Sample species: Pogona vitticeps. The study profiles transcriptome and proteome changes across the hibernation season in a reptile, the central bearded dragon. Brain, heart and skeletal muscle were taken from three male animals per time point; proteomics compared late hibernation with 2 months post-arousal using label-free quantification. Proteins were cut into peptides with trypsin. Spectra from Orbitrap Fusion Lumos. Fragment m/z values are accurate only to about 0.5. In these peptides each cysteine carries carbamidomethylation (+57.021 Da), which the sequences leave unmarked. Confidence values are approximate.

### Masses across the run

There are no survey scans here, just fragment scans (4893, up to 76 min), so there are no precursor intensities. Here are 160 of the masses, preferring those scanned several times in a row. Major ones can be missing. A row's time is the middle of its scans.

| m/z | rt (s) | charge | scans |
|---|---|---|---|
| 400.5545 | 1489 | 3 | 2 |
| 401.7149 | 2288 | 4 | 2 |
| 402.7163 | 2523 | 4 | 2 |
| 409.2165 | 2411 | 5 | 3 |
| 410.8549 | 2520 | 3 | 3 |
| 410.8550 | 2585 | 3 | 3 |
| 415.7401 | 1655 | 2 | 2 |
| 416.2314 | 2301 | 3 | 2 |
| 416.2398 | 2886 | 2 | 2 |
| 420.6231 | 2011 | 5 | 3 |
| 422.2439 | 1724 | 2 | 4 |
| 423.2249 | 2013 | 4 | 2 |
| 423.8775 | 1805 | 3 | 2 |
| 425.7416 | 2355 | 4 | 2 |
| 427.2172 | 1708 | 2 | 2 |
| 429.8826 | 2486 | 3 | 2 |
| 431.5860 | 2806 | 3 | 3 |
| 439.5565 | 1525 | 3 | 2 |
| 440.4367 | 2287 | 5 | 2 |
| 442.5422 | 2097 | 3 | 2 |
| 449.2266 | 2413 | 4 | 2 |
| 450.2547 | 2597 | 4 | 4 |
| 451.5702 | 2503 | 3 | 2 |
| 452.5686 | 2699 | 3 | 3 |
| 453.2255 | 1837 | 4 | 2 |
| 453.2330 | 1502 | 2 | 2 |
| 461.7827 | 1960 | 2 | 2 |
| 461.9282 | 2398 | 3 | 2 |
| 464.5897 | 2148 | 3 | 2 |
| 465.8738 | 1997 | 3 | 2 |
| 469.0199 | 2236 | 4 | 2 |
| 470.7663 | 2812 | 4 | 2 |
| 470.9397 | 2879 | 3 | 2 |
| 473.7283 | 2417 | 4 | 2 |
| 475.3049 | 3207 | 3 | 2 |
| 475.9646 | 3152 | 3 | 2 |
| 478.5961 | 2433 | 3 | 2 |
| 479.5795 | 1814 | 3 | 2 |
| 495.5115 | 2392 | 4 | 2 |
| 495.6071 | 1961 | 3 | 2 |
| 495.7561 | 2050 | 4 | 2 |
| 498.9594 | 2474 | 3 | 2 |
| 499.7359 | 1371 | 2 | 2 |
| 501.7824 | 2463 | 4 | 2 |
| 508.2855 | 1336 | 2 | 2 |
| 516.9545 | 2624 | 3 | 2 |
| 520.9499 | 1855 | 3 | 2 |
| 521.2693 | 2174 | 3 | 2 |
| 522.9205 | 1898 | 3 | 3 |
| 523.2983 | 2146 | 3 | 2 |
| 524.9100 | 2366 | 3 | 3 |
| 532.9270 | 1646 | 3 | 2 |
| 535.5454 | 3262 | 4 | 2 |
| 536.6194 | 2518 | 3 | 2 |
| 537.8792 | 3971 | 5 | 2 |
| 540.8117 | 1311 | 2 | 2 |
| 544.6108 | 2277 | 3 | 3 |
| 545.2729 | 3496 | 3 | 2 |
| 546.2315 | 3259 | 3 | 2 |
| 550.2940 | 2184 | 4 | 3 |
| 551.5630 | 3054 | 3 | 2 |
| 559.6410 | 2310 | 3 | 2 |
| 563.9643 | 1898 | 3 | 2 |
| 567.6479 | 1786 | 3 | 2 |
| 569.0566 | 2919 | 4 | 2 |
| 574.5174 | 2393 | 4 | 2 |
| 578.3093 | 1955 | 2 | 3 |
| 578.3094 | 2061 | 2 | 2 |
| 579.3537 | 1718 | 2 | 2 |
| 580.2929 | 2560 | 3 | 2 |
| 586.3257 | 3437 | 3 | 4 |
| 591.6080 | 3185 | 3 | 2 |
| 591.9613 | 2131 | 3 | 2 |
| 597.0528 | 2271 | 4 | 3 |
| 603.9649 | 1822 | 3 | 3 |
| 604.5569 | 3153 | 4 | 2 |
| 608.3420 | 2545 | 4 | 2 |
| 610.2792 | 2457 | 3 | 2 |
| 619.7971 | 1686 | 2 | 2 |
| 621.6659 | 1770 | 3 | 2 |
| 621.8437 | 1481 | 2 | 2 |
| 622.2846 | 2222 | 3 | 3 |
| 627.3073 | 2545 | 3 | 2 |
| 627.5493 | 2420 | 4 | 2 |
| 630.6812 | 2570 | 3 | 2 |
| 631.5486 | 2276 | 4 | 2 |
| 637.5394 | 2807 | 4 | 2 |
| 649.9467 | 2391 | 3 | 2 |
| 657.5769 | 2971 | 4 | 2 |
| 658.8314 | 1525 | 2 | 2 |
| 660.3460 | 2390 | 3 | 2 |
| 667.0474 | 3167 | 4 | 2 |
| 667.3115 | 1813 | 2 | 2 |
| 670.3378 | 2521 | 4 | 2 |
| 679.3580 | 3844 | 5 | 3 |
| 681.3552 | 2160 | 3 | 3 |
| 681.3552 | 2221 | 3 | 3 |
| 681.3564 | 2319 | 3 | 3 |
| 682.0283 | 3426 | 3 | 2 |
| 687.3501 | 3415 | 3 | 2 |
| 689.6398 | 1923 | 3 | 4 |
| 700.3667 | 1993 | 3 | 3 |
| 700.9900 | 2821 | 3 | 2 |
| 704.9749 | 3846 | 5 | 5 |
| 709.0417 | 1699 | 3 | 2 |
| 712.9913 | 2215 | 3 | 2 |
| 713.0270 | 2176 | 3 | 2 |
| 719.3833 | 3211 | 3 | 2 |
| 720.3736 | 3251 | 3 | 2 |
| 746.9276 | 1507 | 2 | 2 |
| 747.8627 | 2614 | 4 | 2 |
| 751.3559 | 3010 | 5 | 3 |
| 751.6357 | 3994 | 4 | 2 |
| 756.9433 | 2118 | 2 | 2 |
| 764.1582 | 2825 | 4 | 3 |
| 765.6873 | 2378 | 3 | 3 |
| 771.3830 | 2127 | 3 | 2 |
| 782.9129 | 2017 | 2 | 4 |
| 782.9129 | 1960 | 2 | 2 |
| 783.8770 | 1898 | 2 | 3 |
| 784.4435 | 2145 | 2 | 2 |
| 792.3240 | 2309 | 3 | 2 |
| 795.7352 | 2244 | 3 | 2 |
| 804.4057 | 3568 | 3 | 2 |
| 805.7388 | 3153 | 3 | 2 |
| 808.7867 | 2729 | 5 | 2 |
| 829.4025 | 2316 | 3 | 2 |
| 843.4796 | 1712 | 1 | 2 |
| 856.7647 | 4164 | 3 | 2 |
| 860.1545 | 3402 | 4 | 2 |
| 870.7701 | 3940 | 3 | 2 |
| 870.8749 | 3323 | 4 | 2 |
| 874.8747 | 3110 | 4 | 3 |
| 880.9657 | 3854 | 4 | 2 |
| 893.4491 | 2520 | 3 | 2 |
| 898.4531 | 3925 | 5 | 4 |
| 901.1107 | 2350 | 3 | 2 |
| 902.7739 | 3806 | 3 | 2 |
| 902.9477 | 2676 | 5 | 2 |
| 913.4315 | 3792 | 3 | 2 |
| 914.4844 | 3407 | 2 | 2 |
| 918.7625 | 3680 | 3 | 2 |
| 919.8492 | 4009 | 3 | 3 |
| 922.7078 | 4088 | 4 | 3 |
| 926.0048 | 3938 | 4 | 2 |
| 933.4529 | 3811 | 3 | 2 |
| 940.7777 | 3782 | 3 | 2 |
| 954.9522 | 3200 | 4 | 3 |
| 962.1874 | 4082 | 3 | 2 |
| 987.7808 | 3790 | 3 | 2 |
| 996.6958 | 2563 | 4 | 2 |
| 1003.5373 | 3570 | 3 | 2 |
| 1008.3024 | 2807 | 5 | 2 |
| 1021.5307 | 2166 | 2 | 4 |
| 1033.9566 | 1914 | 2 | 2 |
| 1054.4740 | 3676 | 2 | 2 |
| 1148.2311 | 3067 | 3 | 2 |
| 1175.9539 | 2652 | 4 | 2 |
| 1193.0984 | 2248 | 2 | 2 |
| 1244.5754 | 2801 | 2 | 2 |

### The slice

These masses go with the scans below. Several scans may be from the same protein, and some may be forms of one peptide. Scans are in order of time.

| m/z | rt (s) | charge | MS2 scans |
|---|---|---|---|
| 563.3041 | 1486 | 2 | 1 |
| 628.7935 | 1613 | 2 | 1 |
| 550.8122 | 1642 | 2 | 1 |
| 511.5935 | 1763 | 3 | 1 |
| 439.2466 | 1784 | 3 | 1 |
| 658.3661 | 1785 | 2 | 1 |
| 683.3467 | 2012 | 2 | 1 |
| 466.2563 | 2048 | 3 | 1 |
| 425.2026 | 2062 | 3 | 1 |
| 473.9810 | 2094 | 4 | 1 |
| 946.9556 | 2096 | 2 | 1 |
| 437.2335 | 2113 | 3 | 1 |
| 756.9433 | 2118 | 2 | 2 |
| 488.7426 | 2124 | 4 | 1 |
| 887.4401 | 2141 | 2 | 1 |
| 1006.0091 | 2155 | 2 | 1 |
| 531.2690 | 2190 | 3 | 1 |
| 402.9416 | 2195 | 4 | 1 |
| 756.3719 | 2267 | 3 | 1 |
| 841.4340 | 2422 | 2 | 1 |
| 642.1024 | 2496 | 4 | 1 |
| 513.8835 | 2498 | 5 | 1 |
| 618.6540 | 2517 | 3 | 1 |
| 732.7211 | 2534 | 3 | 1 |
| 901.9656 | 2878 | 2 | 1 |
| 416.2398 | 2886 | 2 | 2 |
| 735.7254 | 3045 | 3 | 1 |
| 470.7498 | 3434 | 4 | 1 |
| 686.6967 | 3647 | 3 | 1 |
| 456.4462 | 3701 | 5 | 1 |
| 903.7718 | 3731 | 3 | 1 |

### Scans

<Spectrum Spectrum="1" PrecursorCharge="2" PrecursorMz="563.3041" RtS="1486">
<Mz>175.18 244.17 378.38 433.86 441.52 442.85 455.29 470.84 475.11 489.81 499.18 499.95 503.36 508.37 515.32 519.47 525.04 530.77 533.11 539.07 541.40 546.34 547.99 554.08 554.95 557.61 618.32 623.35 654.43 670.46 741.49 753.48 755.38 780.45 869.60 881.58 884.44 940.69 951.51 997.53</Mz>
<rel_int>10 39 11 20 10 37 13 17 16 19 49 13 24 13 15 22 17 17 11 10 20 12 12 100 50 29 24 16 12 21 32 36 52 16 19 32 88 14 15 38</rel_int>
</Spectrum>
Candidates:
  ERSPSPPSLR: 70%
Source protein: N-alpha-acetyltransferase 30 (NAA30, A0ABM5FC29), if the peptide is right
Assignments:
175.18: y1
753.48: y7
499.18: y9²⁺
654.43: b6
951.51: b9
455.29: y4-NH3
554.08: prec-H2O²⁺

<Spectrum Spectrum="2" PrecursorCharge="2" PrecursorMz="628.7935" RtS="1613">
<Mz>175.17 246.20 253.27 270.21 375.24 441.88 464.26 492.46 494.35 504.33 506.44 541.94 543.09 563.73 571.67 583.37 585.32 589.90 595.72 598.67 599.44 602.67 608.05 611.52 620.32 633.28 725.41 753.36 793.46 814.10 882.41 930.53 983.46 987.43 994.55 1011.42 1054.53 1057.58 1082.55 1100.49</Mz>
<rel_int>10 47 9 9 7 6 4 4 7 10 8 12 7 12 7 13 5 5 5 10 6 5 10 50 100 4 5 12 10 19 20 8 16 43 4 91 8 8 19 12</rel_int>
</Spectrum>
Candidates:
  LRGHCEEEAR: 99%
Source protein: Alpha-internexin (INA, A0A6J0TDK1)
Assignments:
175.17: y1
246.20: y2
375.24: y3
504.33: y4
633.28: y5
793.46: y6
930.53: y7
987.43: y8
494.35: y8²⁺
270.21: b2
464.26: b4
753.36: b6
882.41: b7
441.88: b7²⁺
1011.42: b8
506.44: b8²⁺
1082.55: b9
541.94: b9²⁺
253.27: b2-NH3
994.55: b8-NH3
725.41: a6
983.46: a8
1054.53: a9

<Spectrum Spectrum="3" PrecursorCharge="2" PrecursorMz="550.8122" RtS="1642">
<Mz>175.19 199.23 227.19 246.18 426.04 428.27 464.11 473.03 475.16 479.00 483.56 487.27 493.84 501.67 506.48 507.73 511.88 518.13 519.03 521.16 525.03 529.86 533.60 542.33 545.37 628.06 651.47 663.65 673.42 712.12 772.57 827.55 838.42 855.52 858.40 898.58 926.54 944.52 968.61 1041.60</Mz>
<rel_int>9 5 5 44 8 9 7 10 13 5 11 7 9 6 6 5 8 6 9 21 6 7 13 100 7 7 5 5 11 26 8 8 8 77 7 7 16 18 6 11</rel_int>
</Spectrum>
Candidates:
  RAAEKVAEAR: 98%
Source protein: V-type proton ATPase subunit G (ATP6V1G2, A0A6J0V1K6)
Assignments:
175.19: y1
246.18: y2
545.37: y5
673.42: y6
944.52: y9
473.03: y9²⁺
428.27: b4
855.52: b8
926.54: b9
838.42: b8-NH3
827.55: a8
898.58: a9

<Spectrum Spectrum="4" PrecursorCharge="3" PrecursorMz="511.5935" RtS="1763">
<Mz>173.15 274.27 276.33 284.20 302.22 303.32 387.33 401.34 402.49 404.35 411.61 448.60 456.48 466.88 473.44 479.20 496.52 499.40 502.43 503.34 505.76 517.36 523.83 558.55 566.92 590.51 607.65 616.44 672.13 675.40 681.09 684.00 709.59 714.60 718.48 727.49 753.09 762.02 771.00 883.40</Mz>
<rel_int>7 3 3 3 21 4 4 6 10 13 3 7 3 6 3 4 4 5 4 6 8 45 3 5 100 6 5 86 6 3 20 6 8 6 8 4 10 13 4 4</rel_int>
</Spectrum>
Candidates:
  DGEVVTESRKEQR: 98%
Source protein: Peripherin isoform X2 (PRPH, A0A6J0SYJ0)
Assignments:
402.49: y6²⁺
466.88: y7²⁺
517.36: y8²⁺
566.92: y9²⁺
681.09: y11²⁺
709.59: y12²⁺
173.15: b2
302.22: b3
401.34: b4
284.20: b3-H2O
274.27: a3

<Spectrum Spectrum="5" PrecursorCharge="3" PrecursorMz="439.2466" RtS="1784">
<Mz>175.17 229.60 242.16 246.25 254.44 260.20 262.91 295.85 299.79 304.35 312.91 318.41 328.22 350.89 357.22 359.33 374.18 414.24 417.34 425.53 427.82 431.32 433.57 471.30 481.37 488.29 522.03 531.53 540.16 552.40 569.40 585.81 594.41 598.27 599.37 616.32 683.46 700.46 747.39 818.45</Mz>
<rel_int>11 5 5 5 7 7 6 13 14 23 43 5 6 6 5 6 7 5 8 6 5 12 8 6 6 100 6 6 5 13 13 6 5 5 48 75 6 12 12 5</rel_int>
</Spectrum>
Candidates:
  KKLQAMQGGQAR: 99%
Source protein: V-type proton ATPase subunit G (ATP6V1G2, A0A6J0V1K6)
Assignments:
175.17: y1
246.25: y2
431.32: y4
488.29: y5
616.32: y6
747.39: y7
818.45: y8
594.41: y11²⁺
569.40: b5
700.46: b6
350.89: b6²⁺
295.85: b8³⁺
357.22: y3-NH3
414.24: y4-NH3
471.30: y5-NH3
299.79: y6-H2O²⁺
481.37: b4-NH3
552.40: b5-NH3
683.46: b6-NH3
433.57: prec-H2O³⁺

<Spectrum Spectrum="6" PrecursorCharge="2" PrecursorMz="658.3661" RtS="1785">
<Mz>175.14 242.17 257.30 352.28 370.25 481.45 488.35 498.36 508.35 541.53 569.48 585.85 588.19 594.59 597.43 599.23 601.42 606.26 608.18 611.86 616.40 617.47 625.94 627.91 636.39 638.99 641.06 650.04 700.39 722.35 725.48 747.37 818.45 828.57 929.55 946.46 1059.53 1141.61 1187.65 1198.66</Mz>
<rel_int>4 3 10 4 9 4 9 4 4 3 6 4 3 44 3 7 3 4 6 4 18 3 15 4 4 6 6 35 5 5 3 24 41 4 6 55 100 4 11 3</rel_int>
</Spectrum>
Same neutral mass as scan 5, at another charge and at about the same time. Recurring here: that scan's b5, b6, y1, y5, y6, y7, y8 and y11²⁺.
Candidates:
  KKLQAMQGGQAR: 99%
Source protein: V-type proton ATPase subunit G (ATP6V1G2, A0A6J0V1K6)
Assignments:
175.14: y1
488.35: y5
616.40: y6
747.37: y7
818.45: y8
946.46: y9
1059.53: y10
1187.65: y11
594.59: y11²⁺
257.30: b2
370.25: b3
498.36: b4
569.48: b5
700.39: b6
828.57: b7
1141.61: b11
599.23: y6-NH3
929.55: y9-NH3
352.28: b3-H2O
481.45: b4-NH3
541.53: a5
617.47: y6 iso1

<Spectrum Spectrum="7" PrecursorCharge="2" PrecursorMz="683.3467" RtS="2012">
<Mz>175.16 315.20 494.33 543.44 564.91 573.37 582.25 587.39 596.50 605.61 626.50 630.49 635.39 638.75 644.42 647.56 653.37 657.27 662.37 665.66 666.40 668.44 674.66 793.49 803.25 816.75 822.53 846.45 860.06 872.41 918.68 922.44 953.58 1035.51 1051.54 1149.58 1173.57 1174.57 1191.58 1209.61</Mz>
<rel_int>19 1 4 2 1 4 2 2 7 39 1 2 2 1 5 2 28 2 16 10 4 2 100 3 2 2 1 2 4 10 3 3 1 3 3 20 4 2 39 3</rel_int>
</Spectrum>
Candidates:
  ASREEIGEYRR: 99%
Source protein: Alpha-internexin (INA, A0A6J0TDK1)
Assignments:
175.16: y1
494.33: y3
793.49: y6
922.44: y7
1051.54: y8
315.20: b3
573.37: b5
872.41: b8
1035.51: b9
1191.58: b10
596.50: b10²⁺
662.37: y5-H2O
1173.57: b10-H2O
674.66: prec-H2O²⁺

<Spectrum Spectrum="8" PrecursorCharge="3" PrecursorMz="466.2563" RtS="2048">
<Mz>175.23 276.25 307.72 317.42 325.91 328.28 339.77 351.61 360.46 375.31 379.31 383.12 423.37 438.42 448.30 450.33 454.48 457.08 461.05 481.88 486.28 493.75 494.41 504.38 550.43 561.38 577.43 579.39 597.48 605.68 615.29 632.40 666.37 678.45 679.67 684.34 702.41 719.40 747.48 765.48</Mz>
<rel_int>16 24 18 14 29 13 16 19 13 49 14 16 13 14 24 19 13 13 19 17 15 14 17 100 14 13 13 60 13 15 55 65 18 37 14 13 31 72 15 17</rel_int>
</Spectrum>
Candidates:
  KHIAEVSQEVTR: 99%
Source protein: Syntaxin-binding protein 1 isoform X1 (LOC110089878, A0ABM5F5H4)
Assignments:
175.23: y1
276.25: y2
375.31: y3
504.38: y4
632.40: y5
719.40: y6
360.46: y6²⁺
379.31: b3
450.33: b4
579.39: b5
678.45: b6
339.77: b6²⁺
765.48: b7
747.48: b7-H2O
438.42: b8-H2O²⁺
561.38: b10²⁺ or b5-H2O

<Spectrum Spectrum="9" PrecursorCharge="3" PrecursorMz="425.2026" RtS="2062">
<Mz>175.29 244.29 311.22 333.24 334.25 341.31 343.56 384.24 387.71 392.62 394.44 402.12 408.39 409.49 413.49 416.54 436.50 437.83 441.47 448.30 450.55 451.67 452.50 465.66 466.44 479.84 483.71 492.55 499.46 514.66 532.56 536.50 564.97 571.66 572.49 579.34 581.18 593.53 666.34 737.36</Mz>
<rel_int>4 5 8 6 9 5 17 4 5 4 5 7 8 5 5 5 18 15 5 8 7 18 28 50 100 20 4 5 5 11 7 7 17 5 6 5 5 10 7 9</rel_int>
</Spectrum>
Candidates:
  NATIHASMDSAR: 90%
Source protein: Phospholipid phosphatase-related protein type 4 (PLPPR4, A0ABM5G8S5)
Assignments:
175.29: y1
333.24: y3
448.30: y4
579.34: y5
666.34: y6
737.36: y7
437.83: y8²⁺
514.66: b10²⁺

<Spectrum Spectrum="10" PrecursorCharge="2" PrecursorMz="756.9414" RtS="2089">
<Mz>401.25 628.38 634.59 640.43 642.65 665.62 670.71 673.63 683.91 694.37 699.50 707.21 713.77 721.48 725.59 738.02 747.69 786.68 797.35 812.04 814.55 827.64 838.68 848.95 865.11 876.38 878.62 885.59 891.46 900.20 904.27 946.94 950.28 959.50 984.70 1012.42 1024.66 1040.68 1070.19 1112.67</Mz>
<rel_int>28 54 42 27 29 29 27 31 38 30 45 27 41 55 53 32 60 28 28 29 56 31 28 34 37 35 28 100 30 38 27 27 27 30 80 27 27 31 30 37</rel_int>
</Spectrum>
Candidates:
  AEAEKVAGANVKVVK: 99%
Source protein: ATP synthase subunit epsilon, mitochondrial (ATP5F1E, A0A6J0UIW2)
Assignments:
814.55: y8
885.59: y9
984.70: y10
1112.67: y11
721.48: y14²⁺
401.25: b4
628.38: b6
699.50: b7
1040.68: b11
634.59: b13²⁺
683.91: b14²⁺
747.69: prec-H2O²⁺

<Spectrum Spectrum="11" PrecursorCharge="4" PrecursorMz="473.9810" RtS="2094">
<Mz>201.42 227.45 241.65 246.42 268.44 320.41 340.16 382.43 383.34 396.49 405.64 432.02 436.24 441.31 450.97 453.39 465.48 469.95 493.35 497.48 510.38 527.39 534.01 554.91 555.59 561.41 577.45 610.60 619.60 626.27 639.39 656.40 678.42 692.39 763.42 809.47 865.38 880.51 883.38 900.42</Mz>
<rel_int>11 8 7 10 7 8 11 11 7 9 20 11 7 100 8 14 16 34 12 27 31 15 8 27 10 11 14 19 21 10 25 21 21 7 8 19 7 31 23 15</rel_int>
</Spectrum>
Candidates:
  QRQGGEEDIAMTHGHKV: 99%
Source protein: Septin (SEPT2, A0A6J0T064)
Assignments:
383.34: y3
577.45: y5
678.42: y6
809.47: y7
880.51: y8
497.48: y9²⁺
554.91: y10²⁺
619.60: y11²⁺
527.39: b5
656.40: b6
900.42: b8
450.97: b8²⁺
510.38: b5-NH3
639.39: b6-NH3
534.01: b10-H2O²⁺
883.38: y16²⁺ or b8-NH3

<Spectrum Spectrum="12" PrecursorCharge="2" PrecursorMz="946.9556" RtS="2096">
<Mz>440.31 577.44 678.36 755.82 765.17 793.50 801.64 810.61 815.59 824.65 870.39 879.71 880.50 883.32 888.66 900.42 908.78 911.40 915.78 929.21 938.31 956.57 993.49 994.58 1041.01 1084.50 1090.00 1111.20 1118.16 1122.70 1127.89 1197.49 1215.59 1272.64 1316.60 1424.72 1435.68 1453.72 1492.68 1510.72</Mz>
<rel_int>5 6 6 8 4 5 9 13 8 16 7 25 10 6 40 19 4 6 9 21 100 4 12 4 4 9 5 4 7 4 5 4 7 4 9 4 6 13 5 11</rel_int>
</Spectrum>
Same neutral mass as scan 11, in a different charge state and at about the same time. The peaks in common include that scan's b8, y5, y6 and y8.
Candidates:
  QRQGGEEDIAMTHGHKV: 99%
Source protein: Septin (SEPT2, A0A6J0T064)
Assignments:
440.31: y4
577.44: y5
678.36: y6
880.50: y8
993.49: y9
900.42: b8
1084.50: b10
1215.59: b11
1316.60: b12
1453.72: b13
1510.72: b14
824.65: b15²⁺
888.66: b16²⁺
883.32: b8-NH3
1197.49: b11-H2O
1435.68: b13-H2O
1492.68: b14-H2O
938.31: prec-H2O²⁺
994.58: y9 iso1

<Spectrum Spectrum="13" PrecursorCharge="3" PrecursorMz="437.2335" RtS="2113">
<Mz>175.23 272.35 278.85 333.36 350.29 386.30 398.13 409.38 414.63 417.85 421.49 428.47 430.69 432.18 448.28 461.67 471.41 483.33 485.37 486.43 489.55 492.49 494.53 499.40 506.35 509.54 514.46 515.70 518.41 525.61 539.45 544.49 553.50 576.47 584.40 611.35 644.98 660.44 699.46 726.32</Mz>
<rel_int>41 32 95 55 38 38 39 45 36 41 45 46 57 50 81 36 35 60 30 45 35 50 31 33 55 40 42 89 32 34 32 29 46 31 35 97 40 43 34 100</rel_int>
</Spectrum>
Candidates:
  SRKLVDYDSAR: 90%
Source protein: Amphiphysin isoform X1 (AMPH, A0ABM5GQF4)
Assignments:
175.23: y1
333.36: y3
448.28: y4
611.35: y5
726.32: y6
485.37: b4
584.40: b5
699.46: b6
350.29: b6²⁺
489.55: b8²⁺

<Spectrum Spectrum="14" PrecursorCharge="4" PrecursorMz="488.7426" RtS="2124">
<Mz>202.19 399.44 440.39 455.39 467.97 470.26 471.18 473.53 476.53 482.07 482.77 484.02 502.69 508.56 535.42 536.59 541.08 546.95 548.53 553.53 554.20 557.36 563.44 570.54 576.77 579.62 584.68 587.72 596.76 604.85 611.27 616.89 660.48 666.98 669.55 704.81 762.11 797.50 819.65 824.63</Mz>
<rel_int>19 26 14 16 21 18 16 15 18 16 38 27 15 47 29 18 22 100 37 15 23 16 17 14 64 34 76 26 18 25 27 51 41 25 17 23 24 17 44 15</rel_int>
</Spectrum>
Candidates:
  SNIDNAEHHHHGITTIR: 99%
Source protein: Phospholipid phosphatase-related protein type 4 (PLPPR4, A0ABM5G8S5)
Assignments:
660.48: y6
797.50: y7
399.44: y7²⁺
467.97: y8²⁺
604.85: y10²⁺
669.55: y11²⁺
704.81: y12²⁺
762.11: y13²⁺
508.56: y13³⁺
819.65: y14²⁺
546.95: y14³⁺
584.68: y15³⁺
202.19: b2

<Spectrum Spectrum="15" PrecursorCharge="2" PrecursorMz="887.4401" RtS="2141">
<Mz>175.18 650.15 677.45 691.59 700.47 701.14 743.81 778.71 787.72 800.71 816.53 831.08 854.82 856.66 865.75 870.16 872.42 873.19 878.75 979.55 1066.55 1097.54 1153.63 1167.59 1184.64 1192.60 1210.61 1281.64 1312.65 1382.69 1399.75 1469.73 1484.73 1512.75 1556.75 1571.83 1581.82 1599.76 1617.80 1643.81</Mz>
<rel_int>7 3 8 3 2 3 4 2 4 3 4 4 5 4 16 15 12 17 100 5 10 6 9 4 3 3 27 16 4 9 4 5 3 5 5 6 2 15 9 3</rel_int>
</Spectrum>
Candidates:
  LSSSTAGSSYRSQSLSR: 99%
Source protein: Alpha-internexin (INA, A0A6J0TDK1)
Assignments:
175.18: y1
677.45: y6
743.81: y14²⁺
831.08: y16²⁺
1097.54: b11
1184.64: b12
1312.65: b13
1512.75: b15
1599.76: b16
816.53: y7-NH3
979.55: y8-NH3
1066.55: y9-NH3
1153.63: y10-NH3
1210.61: y11-NH3
1281.64: y12-NH3
1469.73: y14-NH3
1556.75: y15-NH3
1643.81: y16-NH3
1167.59: b12-NH3
1581.82: b16-H2O
1484.73: a15
1571.83: a16
1382.69: y13-NH3 or b14-NH3
878.75: prec-H2O²⁺

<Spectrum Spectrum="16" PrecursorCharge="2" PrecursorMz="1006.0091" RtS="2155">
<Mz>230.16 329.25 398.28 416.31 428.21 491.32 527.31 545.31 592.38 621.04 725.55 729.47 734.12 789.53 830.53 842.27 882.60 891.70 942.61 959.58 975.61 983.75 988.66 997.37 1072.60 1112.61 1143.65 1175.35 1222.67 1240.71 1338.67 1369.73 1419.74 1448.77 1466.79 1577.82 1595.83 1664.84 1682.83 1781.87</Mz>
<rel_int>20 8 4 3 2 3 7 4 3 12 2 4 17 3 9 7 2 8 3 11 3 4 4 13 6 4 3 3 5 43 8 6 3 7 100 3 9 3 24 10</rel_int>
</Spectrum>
Candidates:
  TQVSEPEPAIETHTSTRK: 99%
Source protein: Peripherin isoform X2 (PRPH, A0A6J0SYJ0)
Assignments:
491.32: y4
592.38: y5
729.47: y6
830.53: y7
959.58: y8
1072.60: y9
1143.65: y10
1240.71: y11
621.04: y11²⁺
1369.73: y12
1466.79: y13
734.12: y13²⁺
1595.83: y14
1682.83: y15
1781.87: y16
891.70: y16²⁺
230.16: b2
329.25: b3
416.31: b4
545.31: b5
1419.74: b13
942.61: y8-NH3
1222.67: y11-H2O
1448.77: y13-H2O
1577.82: y14-H2O
789.53: y14-H2O²⁺
1664.84: y15-H2O
882.60: y16-H2O²⁺
398.28: b4-H2O
527.31: b5-H2O
997.37: prec-H2O²⁺

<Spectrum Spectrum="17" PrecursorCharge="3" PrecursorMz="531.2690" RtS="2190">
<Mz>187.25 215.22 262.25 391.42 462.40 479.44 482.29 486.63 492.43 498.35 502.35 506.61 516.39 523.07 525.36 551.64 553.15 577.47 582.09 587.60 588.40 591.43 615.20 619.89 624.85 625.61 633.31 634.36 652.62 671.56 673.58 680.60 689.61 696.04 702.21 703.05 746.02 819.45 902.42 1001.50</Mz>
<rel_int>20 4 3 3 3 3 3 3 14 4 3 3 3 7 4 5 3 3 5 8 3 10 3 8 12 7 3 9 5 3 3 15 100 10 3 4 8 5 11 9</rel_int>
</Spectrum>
Candidates:
  TIETRDGEVVTESR: 99%
Source protein: Peripherin isoform X2 (PRPH, A0A6J0SYJ0)
Assignments:
262.25: y2
591.43: y5
819.45: y7
624.85: y11²⁺
689.61: y12²⁺
746.02: y13²⁺
215.22: b2
902.42: b8
1001.50: b9
680.60: y12-H2O²⁺
187.25: a2
492.43: y4 or b9-H2O²⁺

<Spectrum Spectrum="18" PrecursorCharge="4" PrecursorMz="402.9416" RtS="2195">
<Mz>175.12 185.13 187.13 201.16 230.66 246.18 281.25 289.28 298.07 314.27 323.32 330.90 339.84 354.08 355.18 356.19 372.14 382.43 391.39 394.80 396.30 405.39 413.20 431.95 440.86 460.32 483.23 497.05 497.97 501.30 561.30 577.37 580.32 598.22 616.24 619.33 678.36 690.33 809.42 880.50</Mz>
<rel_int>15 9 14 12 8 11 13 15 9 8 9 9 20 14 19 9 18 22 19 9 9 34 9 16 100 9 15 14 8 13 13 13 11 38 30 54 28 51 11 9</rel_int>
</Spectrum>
Compared with scan 11, this peptide measures about 284.16 Da lighter. Recurring here: that scan's y5, y6, y7, y8 and y11²⁺. Moved by the same mass: that scan's b6 to 372.14 (b4 here), b8 to 616.24 (b6 here).
Candidates:
  QGGEEDIAMTHGHKV: 99%
Source protein: Septin (SEPT2, A0A6J0T064)
Assignments:
246.18: y2
577.37: y5
289.28: y5²⁺
678.36: y6
339.84: y6²⁺
809.42: y7
405.39: y7²⁺
880.50: y8
440.86: y8²⁺
619.33: y11²⁺
372.14: b4
501.30: b5
616.24: b6
354.08: b4-H2O
355.18: b4-NH3
483.23: b5-H2O
598.22: b6-H2O

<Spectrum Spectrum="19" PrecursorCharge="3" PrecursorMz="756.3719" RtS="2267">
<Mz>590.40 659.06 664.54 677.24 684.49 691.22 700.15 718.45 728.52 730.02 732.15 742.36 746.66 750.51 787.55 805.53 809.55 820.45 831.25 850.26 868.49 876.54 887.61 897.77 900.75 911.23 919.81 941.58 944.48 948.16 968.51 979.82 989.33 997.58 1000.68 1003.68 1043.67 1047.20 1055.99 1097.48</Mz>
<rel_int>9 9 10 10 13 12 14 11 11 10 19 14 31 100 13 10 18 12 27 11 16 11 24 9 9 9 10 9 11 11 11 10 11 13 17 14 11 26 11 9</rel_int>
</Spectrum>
Candidates:
  YSSRLSSSTAGSSYRSQSLSR: 90%
Source protein: Alpha-internexin (INA, A0A6J0TDK1)
Assignments:
590.40: y5
887.61: y17²⁺
868.49: b8
1097.48: b11
1003.68: b19²⁺
1047.20: b20²⁺
677.24: y6 or b6-NH3
750.51: prec-H2O³⁺

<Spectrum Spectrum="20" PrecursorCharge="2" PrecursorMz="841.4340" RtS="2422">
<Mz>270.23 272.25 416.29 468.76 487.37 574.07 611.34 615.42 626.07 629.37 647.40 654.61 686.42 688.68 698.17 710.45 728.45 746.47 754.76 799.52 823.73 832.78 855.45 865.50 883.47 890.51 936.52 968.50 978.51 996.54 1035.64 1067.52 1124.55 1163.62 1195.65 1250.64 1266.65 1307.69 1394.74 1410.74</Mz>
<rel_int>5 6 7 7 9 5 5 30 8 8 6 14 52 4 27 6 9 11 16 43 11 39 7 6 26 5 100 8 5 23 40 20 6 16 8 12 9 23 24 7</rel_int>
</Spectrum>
Candidates:
  SSLSGSQVHLAGAAGSPR: 99%
Source protein: Proline-rich transmembrane protein 2 isoform X1 (PRRT2, A0A6J0U1L7)
Assignments:
272.25: y2
416.29: y4
487.37: y5
615.42: y7
686.42: y8
799.52: y9
936.52: y10
468.76: y10²⁺
1035.64: y11
1163.62: y12
1250.64: y13
626.07: y13²⁺
1307.69: y14
654.61: y14²⁺
1394.74: y15
698.17: y15²⁺
647.40: b7
746.47: b8
883.47: b9
996.54: b10
1067.52: b11
1124.55: b12
1195.65: b13
1266.65: b14
1410.74: b16
270.23: b3-H2O
629.37: b7-H2O
728.45: b8-H2O
865.50: b9-H2O
978.51: b10-H2O
855.45: a9
968.50: a10
754.76: y16²⁺ or b17²⁺
832.78: prec-H2O²⁺

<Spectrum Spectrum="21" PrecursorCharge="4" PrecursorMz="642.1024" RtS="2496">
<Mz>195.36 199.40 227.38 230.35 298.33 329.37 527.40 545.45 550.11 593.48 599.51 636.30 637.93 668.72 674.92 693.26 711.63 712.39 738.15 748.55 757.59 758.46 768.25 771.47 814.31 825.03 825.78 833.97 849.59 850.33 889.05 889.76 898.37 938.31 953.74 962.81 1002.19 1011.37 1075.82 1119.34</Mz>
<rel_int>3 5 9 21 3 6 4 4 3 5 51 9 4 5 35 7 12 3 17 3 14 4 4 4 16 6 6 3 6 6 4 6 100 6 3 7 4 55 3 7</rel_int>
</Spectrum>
Compared with scan 16, this peptide measures about 554.38 Da heavier. The peaks in common include that scan's b2, b3 and b5. Moved by the same mass, divided by the ion's charge: that scan's y11²⁺ to 898.37 (y16²⁺ here), y13²⁺ to 1011.37 (y18²⁺ here).
Candidates:
  TQVSEPEPAIETHTSTRKTVLIK: 90%
Source protein: Peripherin isoform X2 (PRPH, A0A6J0SYJ0)
Assignments:
757.59: y13²⁺
814.31: y14²⁺
849.59: y15²⁺
898.37: y16²⁺
599.51: y16³⁺
962.81: y17²⁺
1011.37: y18²⁺
1075.82: y19²⁺
1119.34: y20²⁺
230.35: b2
329.37: b3
545.45: b5
771.47: b7
953.74: y17-H2O²⁺
636.30: y17-H2O³⁺
711.63: y19-H2O³⁺
527.40: b5-H2O
637.93: prec-H2O⁴⁺

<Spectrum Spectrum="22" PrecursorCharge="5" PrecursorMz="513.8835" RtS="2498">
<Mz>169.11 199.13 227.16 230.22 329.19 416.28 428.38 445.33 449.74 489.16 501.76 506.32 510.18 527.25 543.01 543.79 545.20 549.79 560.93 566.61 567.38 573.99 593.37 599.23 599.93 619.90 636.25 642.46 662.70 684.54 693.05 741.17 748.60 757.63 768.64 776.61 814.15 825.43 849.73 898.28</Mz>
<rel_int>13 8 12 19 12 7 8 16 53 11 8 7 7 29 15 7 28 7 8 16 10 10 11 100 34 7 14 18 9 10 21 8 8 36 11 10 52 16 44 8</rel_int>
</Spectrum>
Same neutral mass as scan 21, in a different charge state and at about the same time. Shared peaks include scan 21's b2, b3, b5, y13²⁺, y14²⁺, y15²⁺, y16²⁺ and y16³⁺.
Candidates:
  TQVSEPEPAIETHTSTRKTVLIK: 99%
Source protein: Peripherin isoform X2 (PRPH, A0A6J0SYJ0)
Assignments:
573.99: y10²⁺
693.05: y12²⁺
757.63: y13²⁺
814.15: y14²⁺
849.73: y15²⁺
898.28: y16²⁺
599.23: y16³⁺
230.22: b2
329.19: b3
416.28: b4
545.20: b5
748.60: y13-H2O²⁺
527.25: b5-H2O

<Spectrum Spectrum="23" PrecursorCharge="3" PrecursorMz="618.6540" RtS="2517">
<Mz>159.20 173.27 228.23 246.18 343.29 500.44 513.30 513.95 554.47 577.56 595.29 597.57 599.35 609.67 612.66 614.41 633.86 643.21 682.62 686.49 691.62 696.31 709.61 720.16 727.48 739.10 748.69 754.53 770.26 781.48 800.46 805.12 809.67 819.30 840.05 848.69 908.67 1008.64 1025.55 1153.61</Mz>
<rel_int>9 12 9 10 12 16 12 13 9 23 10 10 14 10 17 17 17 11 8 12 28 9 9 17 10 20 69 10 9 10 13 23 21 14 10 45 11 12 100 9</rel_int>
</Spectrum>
Candidates:
  SASLNDLKPQNSVNGGPR: 99%
Source protein: Proline-rich transmembrane protein 2 isoform X1 (PRRT2, A0A6J0U1L7)
Assignments:
500.44: y5
599.35: y6
686.49: y7
800.46: y8
1025.55: y10
513.30: y10²⁺
1153.61: y11
577.56: y11²⁺
633.86: y12²⁺
691.62: y13²⁺
748.69: y14²⁺
805.12: y15²⁺
848.69: y16²⁺
159.20: b2
246.18: b3
682.62: y13-H2O²⁺
754.53: b15-H2O²⁺
612.66: prec-H2O³⁺

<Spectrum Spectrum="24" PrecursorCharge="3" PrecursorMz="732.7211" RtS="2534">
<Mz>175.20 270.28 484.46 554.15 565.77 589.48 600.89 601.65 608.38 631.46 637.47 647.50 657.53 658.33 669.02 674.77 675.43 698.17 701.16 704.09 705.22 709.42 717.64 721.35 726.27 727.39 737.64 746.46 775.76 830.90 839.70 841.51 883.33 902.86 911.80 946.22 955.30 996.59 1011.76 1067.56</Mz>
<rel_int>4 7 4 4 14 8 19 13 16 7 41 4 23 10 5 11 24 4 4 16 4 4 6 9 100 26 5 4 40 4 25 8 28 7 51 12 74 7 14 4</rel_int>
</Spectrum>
Relative to scan 20, this peptide measures about 514.29 Da heavier. Shared peaks include that scan's b7, b8, b10 and b11. Shifted by that mass, divided by the ion's charge: scan 20's y10²⁺ to 726.27 (y15²⁺ here), y15²⁺ to 955.30 (y20²⁺ here).
Candidates:
  SSLSGSQVHLAGAAGSPRASLSR: 90%
Source protein: Proline-rich transmembrane protein 2 isoform X1 (PRRT2, A0A6J0U1L7)
Assignments:
565.77: y12²⁺
600.89: y13²⁺
657.53: y14²⁺
726.27: y15²⁺
484.46: y15³⁺
775.76: y16²⁺
839.70: y17²⁺
955.30: y20²⁺
637.47: y20³⁺
704.09: y22³⁺
647.50: b7
746.46: b8
996.59: b10
1067.56: b11
946.22: y20-H2O²⁺
270.28: b3-H2O
589.48: b13-H2O²⁺ or y18³⁺
608.38: y19³⁺ or b20³⁺
674.77: y21³⁺ or b22³⁺
883.33: b9 or y18²⁺
911.80: y19²⁺ or b20²⁺
1011.76: y21²⁺ or b22²⁺

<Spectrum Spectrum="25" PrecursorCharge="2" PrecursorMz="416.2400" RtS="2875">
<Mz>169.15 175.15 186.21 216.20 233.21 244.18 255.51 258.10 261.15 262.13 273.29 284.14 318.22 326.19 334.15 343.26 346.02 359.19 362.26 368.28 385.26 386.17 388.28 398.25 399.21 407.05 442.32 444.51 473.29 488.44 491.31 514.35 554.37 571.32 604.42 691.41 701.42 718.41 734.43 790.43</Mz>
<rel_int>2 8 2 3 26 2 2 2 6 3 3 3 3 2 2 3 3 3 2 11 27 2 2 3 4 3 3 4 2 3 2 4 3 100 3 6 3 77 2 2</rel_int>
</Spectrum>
Candidates:
  IFGEPLR: 99%
Source protein: Alpha-internexin (INA, A0A6J0TDK1)
Assignments:
175.15: y1
385.26: y3
514.35: y4
571.32: y5
718.41: y6
261.15: b2
318.22: b3
368.28: y3-NH3
554.37: y5-NH3
701.42: y6-NH3
233.21: a2
386.17: y3 iso1

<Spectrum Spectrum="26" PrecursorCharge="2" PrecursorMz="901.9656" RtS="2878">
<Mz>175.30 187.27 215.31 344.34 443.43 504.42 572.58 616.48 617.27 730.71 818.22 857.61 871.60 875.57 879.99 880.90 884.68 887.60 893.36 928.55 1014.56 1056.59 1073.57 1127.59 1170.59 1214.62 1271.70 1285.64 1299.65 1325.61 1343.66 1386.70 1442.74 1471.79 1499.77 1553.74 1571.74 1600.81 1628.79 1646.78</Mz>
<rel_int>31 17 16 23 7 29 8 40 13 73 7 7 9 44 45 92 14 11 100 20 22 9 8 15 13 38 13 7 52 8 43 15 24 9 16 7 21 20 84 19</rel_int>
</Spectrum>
Candidates:
  TLEVESLRGANESLER: 99%
Source protein: Alpha-internexin (INA, A0A6J0TDK1)
Assignments:
175.30: y1
504.42: y4
818.22: y7
875.57: y8
616.48: y11²⁺
730.71: y13²⁺
215.31: b2
344.34: b3
443.43: b4
572.58: b5
928.55: b8
1056.59: b10
1170.59: b11
1299.65: b12
1386.70: b13
1499.77: b14
1628.79: b15
857.61: y8-H2O
1014.56: y9-NH3
1127.59: y10-NH3
1442.74: y13-NH3
1571.74: y14-NH3
187.27: a2
1271.70: a12
1471.79: a14
1600.81: a15
893.36: prec-H2O²⁺

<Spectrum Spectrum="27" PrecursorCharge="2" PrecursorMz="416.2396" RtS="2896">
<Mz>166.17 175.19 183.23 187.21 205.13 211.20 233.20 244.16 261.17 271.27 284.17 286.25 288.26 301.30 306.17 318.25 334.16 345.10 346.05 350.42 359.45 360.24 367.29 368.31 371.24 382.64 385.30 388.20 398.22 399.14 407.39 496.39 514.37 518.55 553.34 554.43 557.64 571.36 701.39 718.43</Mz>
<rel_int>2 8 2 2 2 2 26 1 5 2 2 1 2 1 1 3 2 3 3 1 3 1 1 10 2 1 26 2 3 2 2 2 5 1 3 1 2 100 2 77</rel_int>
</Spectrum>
Same precursor as scan 25 and at about the same time. Shared peaks include scan 25's b2, b3, y1, y3, y4, y5 and y6.
Candidates:
  IFGEPLR: 99%
Source protein: Alpha-internexin (INA, A0A6J0TDK1)
Assignments:
175.19: y1
288.26: y2
385.30: y3
514.37: y4
571.36: y5
718.43: y6
261.17: b2
318.25: b3
368.31: y3-NH3
553.34: y5-H2O
701.39: y6-NH3
233.20: a2
407.39: prec-H2O²⁺

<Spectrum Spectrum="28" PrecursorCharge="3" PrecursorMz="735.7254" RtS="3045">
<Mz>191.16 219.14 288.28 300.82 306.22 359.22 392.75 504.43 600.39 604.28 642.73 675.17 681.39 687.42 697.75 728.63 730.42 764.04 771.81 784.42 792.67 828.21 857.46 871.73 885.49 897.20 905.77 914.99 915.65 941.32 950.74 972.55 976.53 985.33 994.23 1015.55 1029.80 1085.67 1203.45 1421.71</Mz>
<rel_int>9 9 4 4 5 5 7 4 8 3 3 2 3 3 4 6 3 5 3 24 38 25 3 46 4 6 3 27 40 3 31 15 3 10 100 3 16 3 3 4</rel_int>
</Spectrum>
Candidates:
  FASASSAGATRLLSTPSPGASLR: 99%
Source protein: Peripherin isoform X2 (PRPH, A0A6J0SYJ0)
Assignments:
288.28: y2
600.39: y6
300.82: y6²⁺
687.42: y7
784.42: y8
392.75: y8²⁺
885.49: y9
972.55: y10
1085.67: y11
728.63: y14²⁺
764.04: y15²⁺
792.67: y16²⁺
828.21: y17²⁺
871.73: y18²⁺
914.99: y19²⁺
950.74: y20²⁺
994.23: y21²⁺
1029.80: y22²⁺
219.14: b2
306.22: b3
504.43: b11²⁺
1421.71: b15
985.33: y21-H2O²⁺
359.22: b4-H2O
604.28: b7-H2O
191.16: a2

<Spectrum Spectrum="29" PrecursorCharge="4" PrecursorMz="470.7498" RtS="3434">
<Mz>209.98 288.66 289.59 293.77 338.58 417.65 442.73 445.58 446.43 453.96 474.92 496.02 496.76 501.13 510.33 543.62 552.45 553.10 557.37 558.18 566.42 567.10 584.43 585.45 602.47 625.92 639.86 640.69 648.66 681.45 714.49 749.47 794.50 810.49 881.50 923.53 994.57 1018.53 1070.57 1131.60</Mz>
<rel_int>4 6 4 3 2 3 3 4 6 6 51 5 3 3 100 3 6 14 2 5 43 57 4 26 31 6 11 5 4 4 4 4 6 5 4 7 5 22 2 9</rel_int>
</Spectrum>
Candidates:
  HAEPNRLAELFQGELR: 99%
Source protein: Alpha-internexin (INA, A0A6J0TDK1)
Assignments:
602.47: y5
749.47: y6
445.58: b8²⁺
1018.53: b9
1131.60: b10
566.42: b10²⁺
639.86: b11²⁺
584.43: y5-H2O
585.45: y5-NH3
714.49: y12-H2O²⁺

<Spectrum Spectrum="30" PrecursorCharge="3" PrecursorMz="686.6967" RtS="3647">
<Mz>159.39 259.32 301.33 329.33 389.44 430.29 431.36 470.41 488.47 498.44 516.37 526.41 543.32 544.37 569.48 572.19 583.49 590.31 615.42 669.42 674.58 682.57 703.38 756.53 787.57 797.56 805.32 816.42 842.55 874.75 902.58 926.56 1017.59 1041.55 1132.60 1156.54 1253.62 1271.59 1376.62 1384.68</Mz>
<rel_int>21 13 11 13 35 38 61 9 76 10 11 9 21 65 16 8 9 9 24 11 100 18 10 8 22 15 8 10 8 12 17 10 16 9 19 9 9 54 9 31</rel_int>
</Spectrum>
Candidates:
  VKEVLLDEDDDLWVTLR: 99%
Source protein: Syntaxin-binding protein 1 isoform X1 (LOC110089878, A0ABM5F5H4)
Assignments:
389.44: y3
488.47: y4
674.58: y5
787.57: y6
902.58: y7
1017.59: y8
1132.60: y9
1376.62: y11
569.48: b5
682.57: b6
797.56: b7
926.56: b8
1041.55: b9
1156.54: b10
1271.59: b11
1384.68: b12
470.41: y4-H2O
842.55: y14-H2O²⁺
1253.62: b11-H2O
329.33: a3

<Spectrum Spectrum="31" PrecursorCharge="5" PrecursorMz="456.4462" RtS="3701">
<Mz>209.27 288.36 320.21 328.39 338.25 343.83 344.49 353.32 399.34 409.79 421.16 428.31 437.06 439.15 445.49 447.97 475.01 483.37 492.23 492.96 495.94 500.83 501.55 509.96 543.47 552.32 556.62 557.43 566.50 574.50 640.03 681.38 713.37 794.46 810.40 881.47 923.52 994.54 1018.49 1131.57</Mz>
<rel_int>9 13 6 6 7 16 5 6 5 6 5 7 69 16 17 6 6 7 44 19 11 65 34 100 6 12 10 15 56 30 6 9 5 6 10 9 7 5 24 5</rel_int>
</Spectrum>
Relative to scan 29, the neutral mass is about 398.22 Da heavier. Recurring here: scan 29's b8²⁺, b9, b10, b10²⁺ and b11²⁺.
Candidates:
  HAEPNRLAELFQGELRELR: 99%
Source protein: Alpha-internexin (INA, A0A6J0TDK1)
Assignments:
288.36: y2
343.83: y5²⁺
437.06: y7²⁺
574.50: y9²⁺
338.25: b3
353.32: b6²⁺
409.79: b7²⁺
445.49: b8²⁺
1018.49: b9
509.96: b9²⁺
1131.57: b10
566.50: b10²⁺
640.03: b11²⁺
399.34: y3-H2O
320.21: b3-H2O
557.43: b10-H2O²⁺
209.27: b2 or y3²⁺
500.83: b9-H2O²⁺ or y8²⁺

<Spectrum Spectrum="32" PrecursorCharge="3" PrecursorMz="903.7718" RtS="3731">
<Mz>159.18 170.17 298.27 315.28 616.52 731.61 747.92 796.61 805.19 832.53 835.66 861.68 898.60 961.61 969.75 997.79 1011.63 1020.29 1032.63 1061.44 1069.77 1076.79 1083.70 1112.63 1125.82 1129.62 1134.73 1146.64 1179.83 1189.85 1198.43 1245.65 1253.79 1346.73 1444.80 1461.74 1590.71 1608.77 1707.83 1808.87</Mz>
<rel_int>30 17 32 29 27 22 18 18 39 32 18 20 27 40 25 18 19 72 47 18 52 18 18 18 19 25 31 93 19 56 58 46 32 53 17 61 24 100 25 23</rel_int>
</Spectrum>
Candidates:
  WQQEVTETVFDTVNAETDKIEAR: 99%
Source protein: G protein-coupled receptor kinase (GRK2, A0A6J0ULQ5)
Assignments:
616.52: y5
832.53: y7
961.61: y8
1032.63: y9
1146.64: y10
1245.65: y11
1346.73: y12
1461.74: y13
1608.77: y14
805.19: y14²⁺
1707.83: y15
1808.87: y16
969.75: y17²⁺
1020.29: y18²⁺
1069.77: y19²⁺
1198.43: y21²⁺
315.28: b2
1129.62: y10-NH3
1444.80: y13-NH3
1083.70: b9-H2O
731.61: y13²⁺ or y6
159.18: immonium W

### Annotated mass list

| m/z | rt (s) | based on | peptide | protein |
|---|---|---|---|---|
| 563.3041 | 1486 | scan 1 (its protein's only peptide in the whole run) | ERSPSPPSLR (uncertain) | NAA30, if the peptide is right (rests on one peptide) |
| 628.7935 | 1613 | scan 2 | LRGHCEEEAR | INA |
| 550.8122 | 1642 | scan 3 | RAAEKVAEAR | ATP6V1G2 |
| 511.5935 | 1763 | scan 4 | DGEVVTESRKEQR | PRPH |
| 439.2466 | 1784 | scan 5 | KKLQAMQGGQAR | ATP6V1G2 |
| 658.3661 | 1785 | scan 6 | KKLQAMQGGQAR | ATP6V1G2 |
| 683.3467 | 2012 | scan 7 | ASREEIGEYRR | INA |
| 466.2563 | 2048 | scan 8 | KHIAEVSQEVTR | Syntaxin-binding protein 1 isoform X1 (A0ABM5F5H4) |
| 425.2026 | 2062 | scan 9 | NATIHASMDSAR | PLPPR4 |
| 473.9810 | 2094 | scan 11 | QRQGGEEDIAMTHGHKV | SEPT2 |
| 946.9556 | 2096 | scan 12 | QRQGGEEDIAMTHGHKV | SEPT2 |
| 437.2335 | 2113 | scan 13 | SRKLVDYDSAR | AMPH |
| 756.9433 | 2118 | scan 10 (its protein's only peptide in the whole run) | AEAEKVAGANVKVVK | ATP5F1E (rests on one peptide) |
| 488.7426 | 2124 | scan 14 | SNIDNAEHHHHGITTIR | PLPPR4 |
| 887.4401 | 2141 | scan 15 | LSSSTAGSSYRSQSLSR | INA |
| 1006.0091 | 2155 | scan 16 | TQVSEPEPAIETHTSTRK | PRPH |
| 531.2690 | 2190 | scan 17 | TIETRDGEVVTESR | PRPH |
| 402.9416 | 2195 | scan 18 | QGGEEDIAMTHGHKV | SEPT2 |
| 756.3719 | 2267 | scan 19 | YSSRLSSSTAGSSYRSQSLSR | INA |
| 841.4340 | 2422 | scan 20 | SSLSGSQVHLAGAAGSPR | PRRT2 |
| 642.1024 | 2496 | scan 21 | TQVSEPEPAIETHTSTRKTVLIK | PRPH |
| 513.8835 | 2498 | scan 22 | TQVSEPEPAIETHTSTRKTVLIK | PRPH |
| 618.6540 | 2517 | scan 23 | SASLNDLKPQNSVNGGPR | PRRT2 |
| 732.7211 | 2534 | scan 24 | SSLSGSQVHLAGAAGSPRASLSR | PRRT2 |
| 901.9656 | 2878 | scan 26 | TLEVESLRGANESLER | INA |
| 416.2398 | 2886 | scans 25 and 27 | IFGEPLR | INA |
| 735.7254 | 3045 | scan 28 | FASASSAGATRLLSTPSPGASLR | PRPH |
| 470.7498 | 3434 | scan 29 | HAEPNRLAELFQGELR | INA |
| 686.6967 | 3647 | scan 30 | VKEVLLDEDDDLWVTLR | Syntaxin-binding protein 1 isoform X1 (A0ABM5F5H4) |
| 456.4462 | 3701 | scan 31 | HAEPNRLAELFQGELRELR | INA |
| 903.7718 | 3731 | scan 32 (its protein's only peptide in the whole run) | WQQEVTETVFDTVNAETDKIEAR | GRK2 (rests on one peptide) |

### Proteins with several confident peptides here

- Scans 2, 7, 15, 19, 25, 26, 27, 29 and 31: 8 peptides of Alpha-internexin (INA, A0A6J0TDK1). These scans cover residues 17-44, 117-135, 162-171, 289-299 and 305-320 of its 478 residues.
- Scans 3, 5 and 6: 2 peptides of V-type proton ATPase subunit G (ATP6V1G2, A0A6J0V1K6). These scans cover residues 17-26 and 79-90 of its 118 residues.
- Scans 4, 16, 17, 21, 22 and 28: 5 peptides of Peripherin isoform X2 (PRPH, A0A6J0SYJ0). These scans cover residues 31-53 and 427-467 of its 472 residues.
- Scans 8 and 30: 2 peptides of Syntaxin-binding protein 1 isoform X1 (LOC110089878, A0ABM5F5H4). These scans cover residues 276-292 and 294-305 of its 603 residues.
- Scans 9 and 14: 2 peptides of Phospholipid phosphatase-related protein type 4 (PLPPR4, A0ABM5G8S5). These scans cover residues 561-572 and 816-832 of its 891 residues.
- Scans 11, 12 and 18: 2 peptides of Septin (SEPT2, A0A6J0T064). These scans cover residues 347-363 of its 363 residues.
- Scans 20, 23 and 24: 3 peptides of Proline-rich transmembrane protein 2 isoform X1 (PRRT2, A0A6J0U1L7). These scans cover residues 179-196 and 201-223 of its 314 residues.